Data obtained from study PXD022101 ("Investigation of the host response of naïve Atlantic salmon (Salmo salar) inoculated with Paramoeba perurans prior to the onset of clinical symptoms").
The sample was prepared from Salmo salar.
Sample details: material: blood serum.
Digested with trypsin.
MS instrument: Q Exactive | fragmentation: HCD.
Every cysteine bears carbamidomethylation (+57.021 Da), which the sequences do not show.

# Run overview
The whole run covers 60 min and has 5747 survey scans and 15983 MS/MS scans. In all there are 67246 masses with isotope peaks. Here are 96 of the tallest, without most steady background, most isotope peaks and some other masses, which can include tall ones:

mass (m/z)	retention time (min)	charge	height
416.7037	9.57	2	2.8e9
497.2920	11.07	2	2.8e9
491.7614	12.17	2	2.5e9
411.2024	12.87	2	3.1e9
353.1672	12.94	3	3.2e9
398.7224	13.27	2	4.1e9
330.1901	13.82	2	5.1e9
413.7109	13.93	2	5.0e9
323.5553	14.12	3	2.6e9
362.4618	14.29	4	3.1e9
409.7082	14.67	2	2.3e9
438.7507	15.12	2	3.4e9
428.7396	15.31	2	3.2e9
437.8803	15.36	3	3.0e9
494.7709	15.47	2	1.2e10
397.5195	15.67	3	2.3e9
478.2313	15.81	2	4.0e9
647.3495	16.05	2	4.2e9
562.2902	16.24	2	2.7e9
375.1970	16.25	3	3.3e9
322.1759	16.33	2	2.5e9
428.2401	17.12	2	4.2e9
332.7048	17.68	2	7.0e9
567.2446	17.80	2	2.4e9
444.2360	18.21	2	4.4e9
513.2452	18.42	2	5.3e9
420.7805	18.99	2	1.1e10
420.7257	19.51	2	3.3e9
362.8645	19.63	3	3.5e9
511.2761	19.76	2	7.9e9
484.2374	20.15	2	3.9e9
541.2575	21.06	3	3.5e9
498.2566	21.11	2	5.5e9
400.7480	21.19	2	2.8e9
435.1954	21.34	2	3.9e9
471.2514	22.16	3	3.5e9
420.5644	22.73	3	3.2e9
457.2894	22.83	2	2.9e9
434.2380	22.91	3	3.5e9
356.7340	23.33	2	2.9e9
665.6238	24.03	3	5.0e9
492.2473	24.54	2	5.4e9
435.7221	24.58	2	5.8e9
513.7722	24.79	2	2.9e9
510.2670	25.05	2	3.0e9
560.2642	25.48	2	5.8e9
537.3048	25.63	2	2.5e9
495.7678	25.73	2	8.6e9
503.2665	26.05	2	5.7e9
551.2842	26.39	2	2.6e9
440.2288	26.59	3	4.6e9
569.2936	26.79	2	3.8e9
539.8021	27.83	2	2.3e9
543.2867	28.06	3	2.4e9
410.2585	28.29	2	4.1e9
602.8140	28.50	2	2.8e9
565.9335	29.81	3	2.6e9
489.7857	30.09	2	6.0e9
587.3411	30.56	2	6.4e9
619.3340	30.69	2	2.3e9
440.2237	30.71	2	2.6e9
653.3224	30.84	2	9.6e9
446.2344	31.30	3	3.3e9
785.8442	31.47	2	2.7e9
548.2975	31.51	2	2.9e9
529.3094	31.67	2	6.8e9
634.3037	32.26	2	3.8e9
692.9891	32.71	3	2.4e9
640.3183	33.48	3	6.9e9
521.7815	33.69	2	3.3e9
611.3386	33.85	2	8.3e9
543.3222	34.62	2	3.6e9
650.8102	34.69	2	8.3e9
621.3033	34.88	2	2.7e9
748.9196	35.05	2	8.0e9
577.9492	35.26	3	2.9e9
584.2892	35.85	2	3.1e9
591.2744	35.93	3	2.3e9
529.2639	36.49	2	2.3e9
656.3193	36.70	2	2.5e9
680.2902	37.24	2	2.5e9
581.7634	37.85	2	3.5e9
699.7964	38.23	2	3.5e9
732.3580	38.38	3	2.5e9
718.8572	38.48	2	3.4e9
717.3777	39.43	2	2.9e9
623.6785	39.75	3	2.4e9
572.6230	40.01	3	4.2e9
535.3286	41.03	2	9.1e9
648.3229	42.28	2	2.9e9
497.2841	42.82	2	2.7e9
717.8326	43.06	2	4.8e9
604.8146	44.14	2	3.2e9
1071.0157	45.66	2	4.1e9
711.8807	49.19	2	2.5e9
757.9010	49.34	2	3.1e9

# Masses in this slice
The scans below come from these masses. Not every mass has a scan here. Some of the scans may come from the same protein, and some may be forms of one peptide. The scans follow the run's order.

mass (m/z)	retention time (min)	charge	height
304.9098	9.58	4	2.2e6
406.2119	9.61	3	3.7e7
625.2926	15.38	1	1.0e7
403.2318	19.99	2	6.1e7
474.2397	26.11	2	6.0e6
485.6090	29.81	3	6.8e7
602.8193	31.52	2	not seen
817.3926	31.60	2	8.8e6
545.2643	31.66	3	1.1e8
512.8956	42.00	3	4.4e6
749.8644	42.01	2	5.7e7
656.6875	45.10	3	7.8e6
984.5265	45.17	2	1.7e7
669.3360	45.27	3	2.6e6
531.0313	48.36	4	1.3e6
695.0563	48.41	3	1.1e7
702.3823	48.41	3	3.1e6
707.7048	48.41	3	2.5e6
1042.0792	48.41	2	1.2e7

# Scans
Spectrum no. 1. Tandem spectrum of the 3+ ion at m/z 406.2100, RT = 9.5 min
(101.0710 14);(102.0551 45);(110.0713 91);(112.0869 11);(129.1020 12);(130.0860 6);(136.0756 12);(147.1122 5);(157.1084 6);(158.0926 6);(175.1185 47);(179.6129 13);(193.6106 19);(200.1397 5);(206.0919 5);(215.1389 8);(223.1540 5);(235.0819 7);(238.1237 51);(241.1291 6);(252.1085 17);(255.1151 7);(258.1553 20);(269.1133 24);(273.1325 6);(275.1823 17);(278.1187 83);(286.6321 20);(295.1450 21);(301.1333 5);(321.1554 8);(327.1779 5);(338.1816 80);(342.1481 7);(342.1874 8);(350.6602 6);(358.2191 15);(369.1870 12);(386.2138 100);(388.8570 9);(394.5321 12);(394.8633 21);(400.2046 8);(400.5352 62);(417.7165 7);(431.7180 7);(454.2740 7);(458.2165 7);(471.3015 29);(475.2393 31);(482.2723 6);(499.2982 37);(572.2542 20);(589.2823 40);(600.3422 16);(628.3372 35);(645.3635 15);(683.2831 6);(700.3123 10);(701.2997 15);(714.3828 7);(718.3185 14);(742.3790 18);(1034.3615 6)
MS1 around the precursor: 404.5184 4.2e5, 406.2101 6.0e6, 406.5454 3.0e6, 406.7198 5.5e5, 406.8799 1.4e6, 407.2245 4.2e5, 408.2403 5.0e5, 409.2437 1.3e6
Explained peaks: {"175.12": "y1 +R", "338.18": "y2 +Y", "475.24": "y3 +H", "238.12": "y3 2+", "589.28": "y4 +N", "295.15": "y4 2+", "718.32": "y5 +E", "258.16": "b2 +RT", "386.21": "b3 +Q", "193.61": "b3 2+", "499.30": "b4 +L", "628.34": "b5 +E", "742.38": "b6 +N", "157.11": "y1-H2O", "158.09": "y1-NH3", "321.16": "y2-NH3", "458.22": "y3-NH3", "572.25": "y4-NH3", "286.63": "y4-NH3 2+", "700.31": "y5-H2O", "701.30": "y5-NH3", "350.66": "y5-H2O 2+", "241.13": "b2-NH3", "369.19": "b3-NH3", "482.27": "b4-NH3", "358.22": "a3", "471.30": "a4", "600.34": "a5", "714.38": "a6", "400.20": "precursor-H2O 3+", "400.54": "precursor-NH3 3+", "252.11": "internal NH", "101.07": "imm. Q", "102.06": "imm. E", "110.07": "imm. H", "112.09": "imm. R-NH3", "136.08": "imm. Y"}
Candidate: RTQLENHYR (secure, 99%)

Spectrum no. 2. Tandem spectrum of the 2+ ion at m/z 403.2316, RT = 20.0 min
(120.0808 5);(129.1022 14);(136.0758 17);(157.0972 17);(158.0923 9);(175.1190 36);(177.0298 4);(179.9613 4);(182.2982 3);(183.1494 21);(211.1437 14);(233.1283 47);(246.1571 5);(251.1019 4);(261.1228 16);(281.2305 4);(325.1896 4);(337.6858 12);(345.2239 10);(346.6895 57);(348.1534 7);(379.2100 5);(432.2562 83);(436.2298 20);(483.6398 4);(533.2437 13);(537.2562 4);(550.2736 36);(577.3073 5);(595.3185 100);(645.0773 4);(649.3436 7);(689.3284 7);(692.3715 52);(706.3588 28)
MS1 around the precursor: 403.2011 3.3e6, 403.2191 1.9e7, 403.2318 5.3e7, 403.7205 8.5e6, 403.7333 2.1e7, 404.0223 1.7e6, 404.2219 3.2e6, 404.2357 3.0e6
Explained peaks: {"175.12": "y1 +R", "246.16": "y2 +A", "345.22": "y3 +V", "432.26": "y4 +S", "595.32": "y5 +Y", "692.37": "y6 +P", "346.69": "y6 2+", "211.14": "b2 +LP", "158.09": "y1-NH3", "577.31": "y5-H2O", "337.69": "y6-H2O 2+", "183.15": "a2", "233.13": "internal PY-CO", "251.10": "internal YS", "261.12": "internal PY", "348.15": "internal PYS", "136.08": "imm. Y"}
Candidate: LPYSVAR (favoured, 80%) / LPYSAVR (outside chance, 20%)
Probable second peptide in the scan: VGVNGFGR, charge 2, m/z 403.22; its peaks: b2 157.10, y3 379.21, y4 436.23, y5 550.27, y6 649.34, y7 706.36

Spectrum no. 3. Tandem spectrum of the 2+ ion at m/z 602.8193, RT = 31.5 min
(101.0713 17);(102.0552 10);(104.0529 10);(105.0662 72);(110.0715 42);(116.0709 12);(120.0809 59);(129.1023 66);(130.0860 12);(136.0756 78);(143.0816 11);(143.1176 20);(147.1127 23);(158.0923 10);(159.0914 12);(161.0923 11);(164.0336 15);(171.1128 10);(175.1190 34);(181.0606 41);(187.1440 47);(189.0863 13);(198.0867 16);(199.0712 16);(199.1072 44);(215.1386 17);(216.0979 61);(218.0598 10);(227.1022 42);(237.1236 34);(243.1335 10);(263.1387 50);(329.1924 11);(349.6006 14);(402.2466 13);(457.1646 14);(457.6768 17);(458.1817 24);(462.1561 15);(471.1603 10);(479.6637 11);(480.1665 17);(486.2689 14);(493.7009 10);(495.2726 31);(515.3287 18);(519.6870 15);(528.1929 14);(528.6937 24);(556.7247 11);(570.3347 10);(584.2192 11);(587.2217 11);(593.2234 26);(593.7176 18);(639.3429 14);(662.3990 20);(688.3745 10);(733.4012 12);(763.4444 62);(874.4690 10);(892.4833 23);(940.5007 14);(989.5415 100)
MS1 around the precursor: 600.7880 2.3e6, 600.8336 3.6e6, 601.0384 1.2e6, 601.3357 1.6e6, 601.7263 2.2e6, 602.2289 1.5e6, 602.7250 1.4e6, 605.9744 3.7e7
Explained peaks: {"175.12": "y1 +R", "402.25": "y3 +NI", "515.33": "y4 +I", "662.40": "y5 +F", "763.44": "y6 +T", "892.48": "y7 +E", "989.54": "y8 +P", "495.27": "y8 2+", "216.10": "b2 +SQ", "158.09": "y1-NH3", "874.47": "y7-H2O", "486.27": "y8-H2O 2+", "198.09": "b2-H2O", "199.07": "b2-NH3", "101.07": "imm. Q", "102.06": "imm. E", "120.08": "imm. F"}
Candidate: SQPETFINIR (secure, 99%)

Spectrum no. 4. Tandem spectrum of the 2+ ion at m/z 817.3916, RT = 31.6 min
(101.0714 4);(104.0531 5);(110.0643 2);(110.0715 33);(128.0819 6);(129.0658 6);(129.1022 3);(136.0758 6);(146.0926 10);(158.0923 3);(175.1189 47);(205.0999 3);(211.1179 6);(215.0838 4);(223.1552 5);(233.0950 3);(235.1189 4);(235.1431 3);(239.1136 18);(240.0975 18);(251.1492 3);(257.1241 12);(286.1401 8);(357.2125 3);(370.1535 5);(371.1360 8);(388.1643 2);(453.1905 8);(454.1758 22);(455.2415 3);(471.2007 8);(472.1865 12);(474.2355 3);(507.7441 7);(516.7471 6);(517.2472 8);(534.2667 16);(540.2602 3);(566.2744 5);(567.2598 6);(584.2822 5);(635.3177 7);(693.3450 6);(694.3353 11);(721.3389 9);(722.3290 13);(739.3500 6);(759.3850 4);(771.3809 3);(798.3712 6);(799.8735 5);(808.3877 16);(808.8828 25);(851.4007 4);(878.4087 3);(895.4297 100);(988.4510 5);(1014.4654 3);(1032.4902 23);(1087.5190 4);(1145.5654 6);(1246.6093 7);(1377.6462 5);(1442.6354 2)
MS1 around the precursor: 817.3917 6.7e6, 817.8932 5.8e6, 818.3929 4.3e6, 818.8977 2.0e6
Explained peaks: {"175.12": "y1 +R", "534.27": "y4 +PFD", "635.32": "y5 +T", "798.37": "y6 +Y", "895.43": "y7 +P", "1032.49": "y8 +H", "516.75": "y8 2+", "1145.57": "y9 +L", "1246.61": "y10 +T", "1377.65": "y11 +M", "257.12": "b2 +QQ", "388.16": "b3 +M", "739.35": "b6 +TLH", "158.09": "y1-NH3", "517.25": "y4-NH3", "878.41": "y7-NH3", "1014.47": "y8-H2O", "507.74": "y8-H2O 2+", "239.11": "b2-H2O", "240.10": "b2-NH3", "370.15": "b3-H2O", "371.14": "b3-NH3", "471.20": "b4-H2O", "472.19": "b4-NH3", "584.28": "b5-H2O", "721.34": "b6-H2O", "722.33": "b6-NH3", "1442.64": "b12-NH3", "101.07": "a1", "808.39": "precursor-H2O 2+", "808.88": "precursor-NH3 2+", "205.10": "internal MT-CO", "215.08": "internal MT-H2O", "223.16": "internal LH-CO", "233.10": "internal MT", "235.12": "internal HP", "251.15": "internal LH", "474.24": "internal QMTL", "104.05": "imm. M", "110.07": "imm. H", "136.08": "imm. Y"}
Candidate: QQMTLHPYTPFDR (secure, 99%)

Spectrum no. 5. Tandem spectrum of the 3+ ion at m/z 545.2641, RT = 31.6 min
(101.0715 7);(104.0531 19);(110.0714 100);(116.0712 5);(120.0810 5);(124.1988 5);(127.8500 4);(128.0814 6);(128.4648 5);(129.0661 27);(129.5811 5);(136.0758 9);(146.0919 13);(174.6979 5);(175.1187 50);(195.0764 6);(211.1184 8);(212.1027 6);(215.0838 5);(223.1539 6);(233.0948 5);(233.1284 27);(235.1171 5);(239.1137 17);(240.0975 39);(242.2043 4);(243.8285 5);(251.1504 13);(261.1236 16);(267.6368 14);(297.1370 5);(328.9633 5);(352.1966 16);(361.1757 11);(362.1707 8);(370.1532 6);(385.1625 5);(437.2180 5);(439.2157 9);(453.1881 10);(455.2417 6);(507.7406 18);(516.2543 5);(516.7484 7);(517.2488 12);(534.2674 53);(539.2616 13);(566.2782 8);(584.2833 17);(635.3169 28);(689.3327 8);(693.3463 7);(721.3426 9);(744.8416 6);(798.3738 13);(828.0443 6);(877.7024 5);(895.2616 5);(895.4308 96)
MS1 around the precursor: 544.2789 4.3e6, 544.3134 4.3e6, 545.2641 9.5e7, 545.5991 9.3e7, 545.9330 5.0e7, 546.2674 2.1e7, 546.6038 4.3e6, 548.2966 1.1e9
Same neutral mass as scan 4, in a different charge state and at about the same time. Recurring here: that scan's y1, y4, y5, y6, y7 and y8 2+.
Explained peaks: {"175.12": "y1 +R", "437.22": "y3 +FD", "534.27": "y4 +P", "267.64": "y4 2+", "635.32": "y5 +T", "798.37": "y6 +Y", "895.43": "y7 +P", "516.75": "y8 2+ +H", "689.33": "y11 2+ +MTL", "516.25": "y4-H2O", "439.22": "y7-H2O 2+", "507.74": "y8-H2O 2+", "239.11": "b2-H2O", "240.10": "b2-NH3", "370.15": "b3-H2O", "584.28": "b5-H2O", "721.34": "b6-H2O", "361.18": "b6-H2O 2+", "101.07": "a1", "539.26": "precursor-H2O 3+", "215.08": "internal MT-H2O", "223.15": "internal LH-CO", "233.09": "internal MT", "233.13": "internal PY-CO", "235.12": "internal HP", "251.15": "internal LH", "261.12": "internal PY", "352.20": "internal TLH", "362.17": "internal PYT", "104.05": "imm. M", "110.07": "imm. H", "120.08": "imm. F", "136.08": "imm. Y"}
Candidate: QQMTLHPYTPFDR (secure, 99%)

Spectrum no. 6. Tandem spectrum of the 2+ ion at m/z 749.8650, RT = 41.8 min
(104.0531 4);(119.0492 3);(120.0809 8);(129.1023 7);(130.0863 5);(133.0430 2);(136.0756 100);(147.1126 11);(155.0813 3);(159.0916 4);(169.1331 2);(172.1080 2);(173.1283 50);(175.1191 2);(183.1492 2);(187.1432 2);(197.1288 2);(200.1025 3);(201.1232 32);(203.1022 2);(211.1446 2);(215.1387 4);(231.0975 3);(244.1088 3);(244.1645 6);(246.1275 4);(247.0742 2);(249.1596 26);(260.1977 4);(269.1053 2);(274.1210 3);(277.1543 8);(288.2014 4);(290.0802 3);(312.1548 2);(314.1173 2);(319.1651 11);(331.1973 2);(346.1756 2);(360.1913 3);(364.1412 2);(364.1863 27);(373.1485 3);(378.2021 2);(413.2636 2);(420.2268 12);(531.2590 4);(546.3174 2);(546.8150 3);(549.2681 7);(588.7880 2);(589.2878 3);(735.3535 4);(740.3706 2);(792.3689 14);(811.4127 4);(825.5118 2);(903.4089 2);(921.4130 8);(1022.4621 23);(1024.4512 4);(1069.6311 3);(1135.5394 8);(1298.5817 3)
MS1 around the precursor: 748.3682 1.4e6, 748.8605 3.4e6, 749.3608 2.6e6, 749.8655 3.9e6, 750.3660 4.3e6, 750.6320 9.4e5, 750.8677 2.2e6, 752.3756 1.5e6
Explained peaks: {"147.11": "y1 +K", "260.20": "y2 +I", "420.23": "y3 +C", "549.27": "y4 +E", "735.35": "y5 +W", "792.37": "y6 +G", "921.41": "y7 +E", "1022.46": "y8 +T", "1135.54": "y9 +I", "201.12": "b2 +SL", "364.19": "b3 +Y", "129.10": "y1-H2O", "130.09": "y1-NH3", "531.26": "y4-H2O", "903.41": "y7-H2O", "346.18": "b3-H2O", "173.13": "a2", "187.14": "internal IT-CO", "197.13": "internal IT-H2O", "203.10": "internal TE-CO", "215.14": "internal IT", "231.10": "internal TE", "244.11": "internal GW", "246.13": "internal CI-CO", "249.16": "internal LY-CO", "274.12": "internal CI", "277.15": "internal LY", "290.08": "internal EC", "360.19": "internal YIT-H2O", "373.15": "internal EGW", "378.20": "internal YIT", "133.04": "imm. C(cam)", "136.08": "imm. Y", "159.09": "imm. W"}
Candidate: SLYITEGWECIK (secure, 99%)

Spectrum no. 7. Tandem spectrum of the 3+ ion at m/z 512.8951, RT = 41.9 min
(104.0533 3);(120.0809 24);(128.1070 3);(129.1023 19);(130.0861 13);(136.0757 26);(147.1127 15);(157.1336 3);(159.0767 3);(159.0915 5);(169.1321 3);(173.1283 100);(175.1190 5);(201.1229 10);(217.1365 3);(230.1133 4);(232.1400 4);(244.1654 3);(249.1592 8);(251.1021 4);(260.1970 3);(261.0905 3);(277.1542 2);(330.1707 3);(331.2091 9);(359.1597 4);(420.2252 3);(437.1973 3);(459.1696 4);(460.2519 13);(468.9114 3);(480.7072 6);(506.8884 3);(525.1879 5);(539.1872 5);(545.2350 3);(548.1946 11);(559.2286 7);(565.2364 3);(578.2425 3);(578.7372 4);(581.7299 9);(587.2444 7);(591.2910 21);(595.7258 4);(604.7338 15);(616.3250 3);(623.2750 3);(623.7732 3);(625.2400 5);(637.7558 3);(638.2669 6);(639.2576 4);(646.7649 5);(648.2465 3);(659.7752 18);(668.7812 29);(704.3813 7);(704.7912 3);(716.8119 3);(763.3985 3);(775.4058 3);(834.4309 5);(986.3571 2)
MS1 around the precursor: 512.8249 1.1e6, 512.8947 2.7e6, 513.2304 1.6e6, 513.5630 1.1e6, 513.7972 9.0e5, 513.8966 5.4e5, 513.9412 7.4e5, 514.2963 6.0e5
Explained peaks: {"147.11": "y1 +K", "260.20": "y2 +I", "420.23": "y3 +C", "587.24": "y9 2+", "668.78": "y10 2+ +Y", "201.12": "b2 +SL", "129.10": "y1-H2O", "130.09": "y1-NH3", "578.24": "y9-H2O 2+", "578.74": "y9-NH3 2+", "659.78": "y10-H2O 2+", "716.81": "y11-NH3 2+", "173.13": "a2", "506.89": "precursor-H2O 3+", "249.16": "internal LY-CO", "277.15": "internal LY", "136.08": "imm. Y", "159.09": "imm. W"}
Candidate: SLYITEGWECIK and a calcium ion in place of two protons (+37.947 Da), position not fixed by the fragments (uncertain, 40%) / none of these (uncertain, 60%)

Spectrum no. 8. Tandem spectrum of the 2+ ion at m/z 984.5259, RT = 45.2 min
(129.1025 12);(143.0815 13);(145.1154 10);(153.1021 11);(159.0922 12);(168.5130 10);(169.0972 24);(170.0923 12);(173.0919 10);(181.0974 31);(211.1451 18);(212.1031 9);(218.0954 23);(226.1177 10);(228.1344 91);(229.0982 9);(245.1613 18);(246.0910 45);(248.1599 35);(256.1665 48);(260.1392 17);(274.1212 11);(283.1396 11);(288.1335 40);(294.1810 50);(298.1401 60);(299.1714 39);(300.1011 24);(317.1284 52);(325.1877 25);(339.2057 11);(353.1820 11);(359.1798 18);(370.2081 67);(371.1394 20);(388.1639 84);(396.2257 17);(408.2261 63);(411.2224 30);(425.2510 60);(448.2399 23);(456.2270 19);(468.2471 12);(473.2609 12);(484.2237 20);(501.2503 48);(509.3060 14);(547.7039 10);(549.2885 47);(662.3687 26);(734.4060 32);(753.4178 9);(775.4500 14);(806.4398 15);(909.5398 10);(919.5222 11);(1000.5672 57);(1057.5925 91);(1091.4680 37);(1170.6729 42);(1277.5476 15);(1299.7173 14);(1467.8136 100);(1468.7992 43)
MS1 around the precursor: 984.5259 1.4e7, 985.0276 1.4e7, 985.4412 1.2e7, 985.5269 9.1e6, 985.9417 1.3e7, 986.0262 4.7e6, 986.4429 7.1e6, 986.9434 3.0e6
Explained peaks: {"248.16": "y2 +TK", "448.24": "y4 +AE", "549.29": "y5 +T", "662.37": "y6 +I", "775.45": "y7 +I", "1000.57": "y9 +PQ", "1057.59": "y10 +G", "1170.67": "y11 +L", "1299.72": "y12 +E", "1467.81": "y14 +PA", "734.41": "y14 2+", "143.08": "b2 +AA", "256.17": "b3 +I", "370.21": "b4 +N", "501.25": "b5 +M", "129.10": "y1-H2O", "353.18": "b4-NH3", "484.22": "b5-NH3", "283.14": "internal GPQ", "298.14": "internal PAE", "299.17": "internal AIN", "339.21": "internal PQI", "396.23": "internal LGPQ", "411.22": "internal PAEL", "456.23": "internal INMP", "468.25": "internal PAELG"}
Candidate: AAINMPAELGPQIITAETK (secure, 99%)

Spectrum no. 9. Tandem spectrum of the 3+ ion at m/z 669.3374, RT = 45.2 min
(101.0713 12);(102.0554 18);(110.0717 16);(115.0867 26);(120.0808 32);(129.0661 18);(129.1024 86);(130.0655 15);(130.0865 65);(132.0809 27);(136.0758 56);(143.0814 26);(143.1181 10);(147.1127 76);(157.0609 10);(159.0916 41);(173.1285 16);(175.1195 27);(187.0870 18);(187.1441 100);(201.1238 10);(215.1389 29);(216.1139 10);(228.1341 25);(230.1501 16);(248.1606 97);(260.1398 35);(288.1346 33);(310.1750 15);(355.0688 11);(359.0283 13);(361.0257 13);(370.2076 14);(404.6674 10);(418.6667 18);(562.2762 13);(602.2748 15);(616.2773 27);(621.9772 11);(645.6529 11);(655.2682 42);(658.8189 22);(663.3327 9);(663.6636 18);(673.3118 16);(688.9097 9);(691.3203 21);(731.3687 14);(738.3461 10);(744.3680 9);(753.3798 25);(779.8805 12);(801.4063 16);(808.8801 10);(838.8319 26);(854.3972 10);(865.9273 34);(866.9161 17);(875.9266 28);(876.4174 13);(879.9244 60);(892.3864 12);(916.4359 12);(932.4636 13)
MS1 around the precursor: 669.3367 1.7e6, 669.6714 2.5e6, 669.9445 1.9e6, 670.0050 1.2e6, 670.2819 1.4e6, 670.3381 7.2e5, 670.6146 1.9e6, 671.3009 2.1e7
Explained peaks: {"147.11": "y1 +K", "248.16": "y2 +T", "753.38": "y14 2+", "875.93": "y16 2+ +NM", "932.46": "y17 2+ +I", "621.98": "y17 3+", "143.08": "b2 +AA", "370.21": "b4 +IN", "129.10": "y1-H2O", "130.09": "y1-NH3", "230.15": "y2-H2O", "866.92": "y16-H2O 2+", "115.09": "a2", "663.33": "precursor-H2O 3+", "663.66": "precursor-NH3 3+", "101.07": "imm. Q", "102.06": "imm. E"}
Candidate: AAINMPAELGPQIITAETK plus a potassium ion in place of a proton (+37.956 Da), site not determined (uncertain, 40%) / none of these (uncertain, 60%)

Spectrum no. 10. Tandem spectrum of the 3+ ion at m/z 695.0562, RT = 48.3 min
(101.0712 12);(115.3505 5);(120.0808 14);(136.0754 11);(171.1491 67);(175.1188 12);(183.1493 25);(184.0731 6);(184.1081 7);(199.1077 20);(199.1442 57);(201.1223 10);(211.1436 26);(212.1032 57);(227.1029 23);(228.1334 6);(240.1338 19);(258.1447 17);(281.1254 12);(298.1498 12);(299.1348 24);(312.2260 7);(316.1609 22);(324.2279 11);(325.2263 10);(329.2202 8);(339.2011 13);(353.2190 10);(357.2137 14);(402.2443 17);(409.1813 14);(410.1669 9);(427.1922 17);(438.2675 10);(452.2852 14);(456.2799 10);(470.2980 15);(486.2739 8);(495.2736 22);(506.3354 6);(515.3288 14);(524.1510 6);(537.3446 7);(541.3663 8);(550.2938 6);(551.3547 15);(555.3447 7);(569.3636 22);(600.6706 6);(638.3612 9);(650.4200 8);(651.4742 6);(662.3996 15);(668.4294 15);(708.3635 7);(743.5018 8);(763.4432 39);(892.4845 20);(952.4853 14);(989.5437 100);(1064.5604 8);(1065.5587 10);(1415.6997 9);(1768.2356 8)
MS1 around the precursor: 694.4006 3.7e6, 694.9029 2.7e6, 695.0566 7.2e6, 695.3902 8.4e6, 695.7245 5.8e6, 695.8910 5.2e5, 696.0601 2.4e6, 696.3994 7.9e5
Compared with scan 3, this peptide measures about 878.52 Da heavier. Shared peaks include that scan's y1, y3, y4, y5, y6, y7, y8 and y8 2+.
Explained peaks: {"175.12": "y1 +R", "402.24": "y3 +NI", "515.33": "y4 +I", "662.40": "y5 +F", "763.44": "y6 +T", "892.48": "y7 +E", "989.54": "y8 +P", "495.27": "y8 2+", "708.36": "y12 2+", "199.14": "b2 +VV", "312.23": "b3 +L", "456.28": "b5 +GS", "569.36": "b6 +L", "668.43": "b7 +V", "486.27": "y8-H2O 2+", "550.29": "y9-H2O 2+", "438.27": "b5-H2O", "551.35": "b6-H2O", "650.42": "b7-H2O", "171.15": "a2", "541.37": "a6", "184.11": "internal PN-CO", "199.11": "internal PE-CO", "201.12": "internal SL", "212.10": "internal PN", "227.10": "internal PE", "228.13": "internal IN", "240.13": "internal LGS-H2O", "258.14": "internal LGS", "281.13": "internal PNS-H2O", "299.13": "internal PNS", "357.21": "internal VLGS", "427.19": "internal PNSQ", "101.07": "imm. Q", "120.08": "imm. F"}
Candidate: VVLGSLVPNSQPETFINIR (secure, 99%)

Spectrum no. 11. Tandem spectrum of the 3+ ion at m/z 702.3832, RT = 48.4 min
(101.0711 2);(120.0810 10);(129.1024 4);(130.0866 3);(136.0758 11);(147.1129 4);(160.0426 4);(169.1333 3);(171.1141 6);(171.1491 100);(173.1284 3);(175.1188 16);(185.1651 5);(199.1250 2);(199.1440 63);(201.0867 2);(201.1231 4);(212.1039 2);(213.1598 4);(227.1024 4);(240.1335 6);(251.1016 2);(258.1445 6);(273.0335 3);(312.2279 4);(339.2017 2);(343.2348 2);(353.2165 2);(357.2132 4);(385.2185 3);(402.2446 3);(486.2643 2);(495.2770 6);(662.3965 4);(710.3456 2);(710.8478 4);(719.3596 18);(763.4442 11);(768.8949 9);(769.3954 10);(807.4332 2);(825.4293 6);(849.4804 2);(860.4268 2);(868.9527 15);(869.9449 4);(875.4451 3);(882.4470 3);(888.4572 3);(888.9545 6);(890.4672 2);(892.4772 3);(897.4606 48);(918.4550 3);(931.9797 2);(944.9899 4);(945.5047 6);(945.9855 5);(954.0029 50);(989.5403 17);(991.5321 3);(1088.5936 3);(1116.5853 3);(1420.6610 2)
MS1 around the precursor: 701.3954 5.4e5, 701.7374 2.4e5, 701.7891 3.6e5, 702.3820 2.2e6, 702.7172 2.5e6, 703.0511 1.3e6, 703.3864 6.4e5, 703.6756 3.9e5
Explained peaks: -
Candidate: unidentified

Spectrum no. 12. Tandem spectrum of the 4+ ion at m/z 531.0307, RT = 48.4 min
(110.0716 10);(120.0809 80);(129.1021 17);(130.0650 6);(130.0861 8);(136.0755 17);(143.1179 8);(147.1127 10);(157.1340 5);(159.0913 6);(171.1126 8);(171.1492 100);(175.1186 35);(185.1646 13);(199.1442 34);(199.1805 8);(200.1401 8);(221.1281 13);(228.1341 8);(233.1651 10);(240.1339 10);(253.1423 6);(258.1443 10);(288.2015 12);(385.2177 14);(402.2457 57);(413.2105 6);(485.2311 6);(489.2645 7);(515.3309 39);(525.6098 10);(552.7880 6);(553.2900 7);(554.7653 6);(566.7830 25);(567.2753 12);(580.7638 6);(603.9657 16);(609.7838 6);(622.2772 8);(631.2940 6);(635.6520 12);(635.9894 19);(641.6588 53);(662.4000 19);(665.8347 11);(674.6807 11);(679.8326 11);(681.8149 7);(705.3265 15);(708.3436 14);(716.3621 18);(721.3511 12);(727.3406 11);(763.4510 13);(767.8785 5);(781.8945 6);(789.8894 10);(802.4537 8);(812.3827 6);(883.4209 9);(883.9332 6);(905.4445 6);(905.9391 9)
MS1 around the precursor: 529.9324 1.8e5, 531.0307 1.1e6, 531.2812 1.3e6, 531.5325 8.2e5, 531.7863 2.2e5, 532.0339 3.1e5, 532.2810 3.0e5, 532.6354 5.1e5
Relative to scan 10, this peptide measures about 37.95 Da heavier. Shared peaks include scan 10's b2, y1, y3, y4, y5 and y6. Moved by the same mass, divided by the ion's charge: scan 10's y12 2+ to 727.34.
Explained peaks: {"175.12": "y1 +R", "288.20": "y2 +I", "402.25": "y3 +N", "515.33": "y4 +I", "662.40": "y5 +F", "763.45": "y6 +T", "727.34": "y12 2+", "905.44": "y16 2+", "199.14": "b2 +VV", "385.22": "y3-NH3", "171.15": "a2", "143.12": "internal LG-CO", "171.11": "internal LG", "200.14": "internal IN-CO", "228.13": "internal IN", "240.13": "internal LGS-H2O", "258.14": "internal LGS", "120.08": "imm. F", "905.94": "y16 2+ isotope"}
Candidate: VVLGSLVPNSQPETFINIR plus a calcium ion in place of two protons (+37.947 Da), site not determined (probable, 90%)

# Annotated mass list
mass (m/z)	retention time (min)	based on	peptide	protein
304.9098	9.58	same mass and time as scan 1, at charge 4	RTQLENHYR	Venom factor isoform X1 (A0ABM3DZ83)
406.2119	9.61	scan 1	RTQLENHYR	Venom factor isoform X1 (A0ABM3DZ83)
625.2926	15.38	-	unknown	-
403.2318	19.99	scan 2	LPYSVAR (uncertain)	Venom factor isoform X1 (A0ABM3DZ83), if the peptide is right
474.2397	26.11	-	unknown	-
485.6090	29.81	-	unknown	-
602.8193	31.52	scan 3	SQPETFINIR	Venom factor isoform X1 (A0ABM3DZ83)
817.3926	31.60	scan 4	QQMTLHPYTPFDR	Venom factor isoform X1 (A0ABM3DZ83)
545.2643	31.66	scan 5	QQMTLHPYTPFDR	Venom factor isoform X1 (A0ABM3DZ83)
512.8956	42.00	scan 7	SLYITEGWECIK with a calcium ion in place of two protons (+37.947 Da); the site is not settled (only a guess)	Venom factor isoform X1 (A0ABM3DZ83), if the peptide is right
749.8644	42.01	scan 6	SLYITEGWECIK	Venom factor isoform X1 (A0ABM3DZ83)
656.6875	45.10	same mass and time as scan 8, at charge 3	AAINMPAELGPQIITAETK	Venom factor isoform X1 (A0ABM3DZ83)
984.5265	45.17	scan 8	AAINMPAELGPQIITAETK	Venom factor isoform X1 (A0ABM3DZ83)
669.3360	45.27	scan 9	AAINMPAELGPQIITAETK + a potassium ion in place of a proton (+37.956 Da) (site open) (only a guess)	Venom factor isoform X1 (A0ABM3DZ83), if the peptide is right
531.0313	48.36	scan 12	VVLGSLVPNSQPETFINIR and a calcium ion in place of two protons (+37.947 Da), position not fixed by the fragments	Venom factor isoform X1 (A0ABM3DZ83)
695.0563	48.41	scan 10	VVLGSLVPNSQPETFINIR	Venom factor isoform X1 (A0ABM3DZ83)
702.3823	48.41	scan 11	unknown	-
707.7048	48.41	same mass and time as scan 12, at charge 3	VVLGSLVPNSQPETFINIR and a calcium ion in place of two protons (+37.947 Da), position not fixed by the fragments	Venom factor isoform X1 (A0ABM3DZ83)
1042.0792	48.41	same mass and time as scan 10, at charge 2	VVLGSLVPNSQPETFINIR	Venom factor isoform X1 (A0ABM3DZ83)

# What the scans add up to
- Scans 1, 3, 4, 5, 6, 8, 10 and 12: 6 peptides of Venom factor isoform X1 (LOC106592053, A0ABM3DZ83). These scans cover residues 446-464, 476-488, 715-723, 748-759 and 1067-1085 of its 1774 residues. Scans 2, 7 and 9 may belong here too.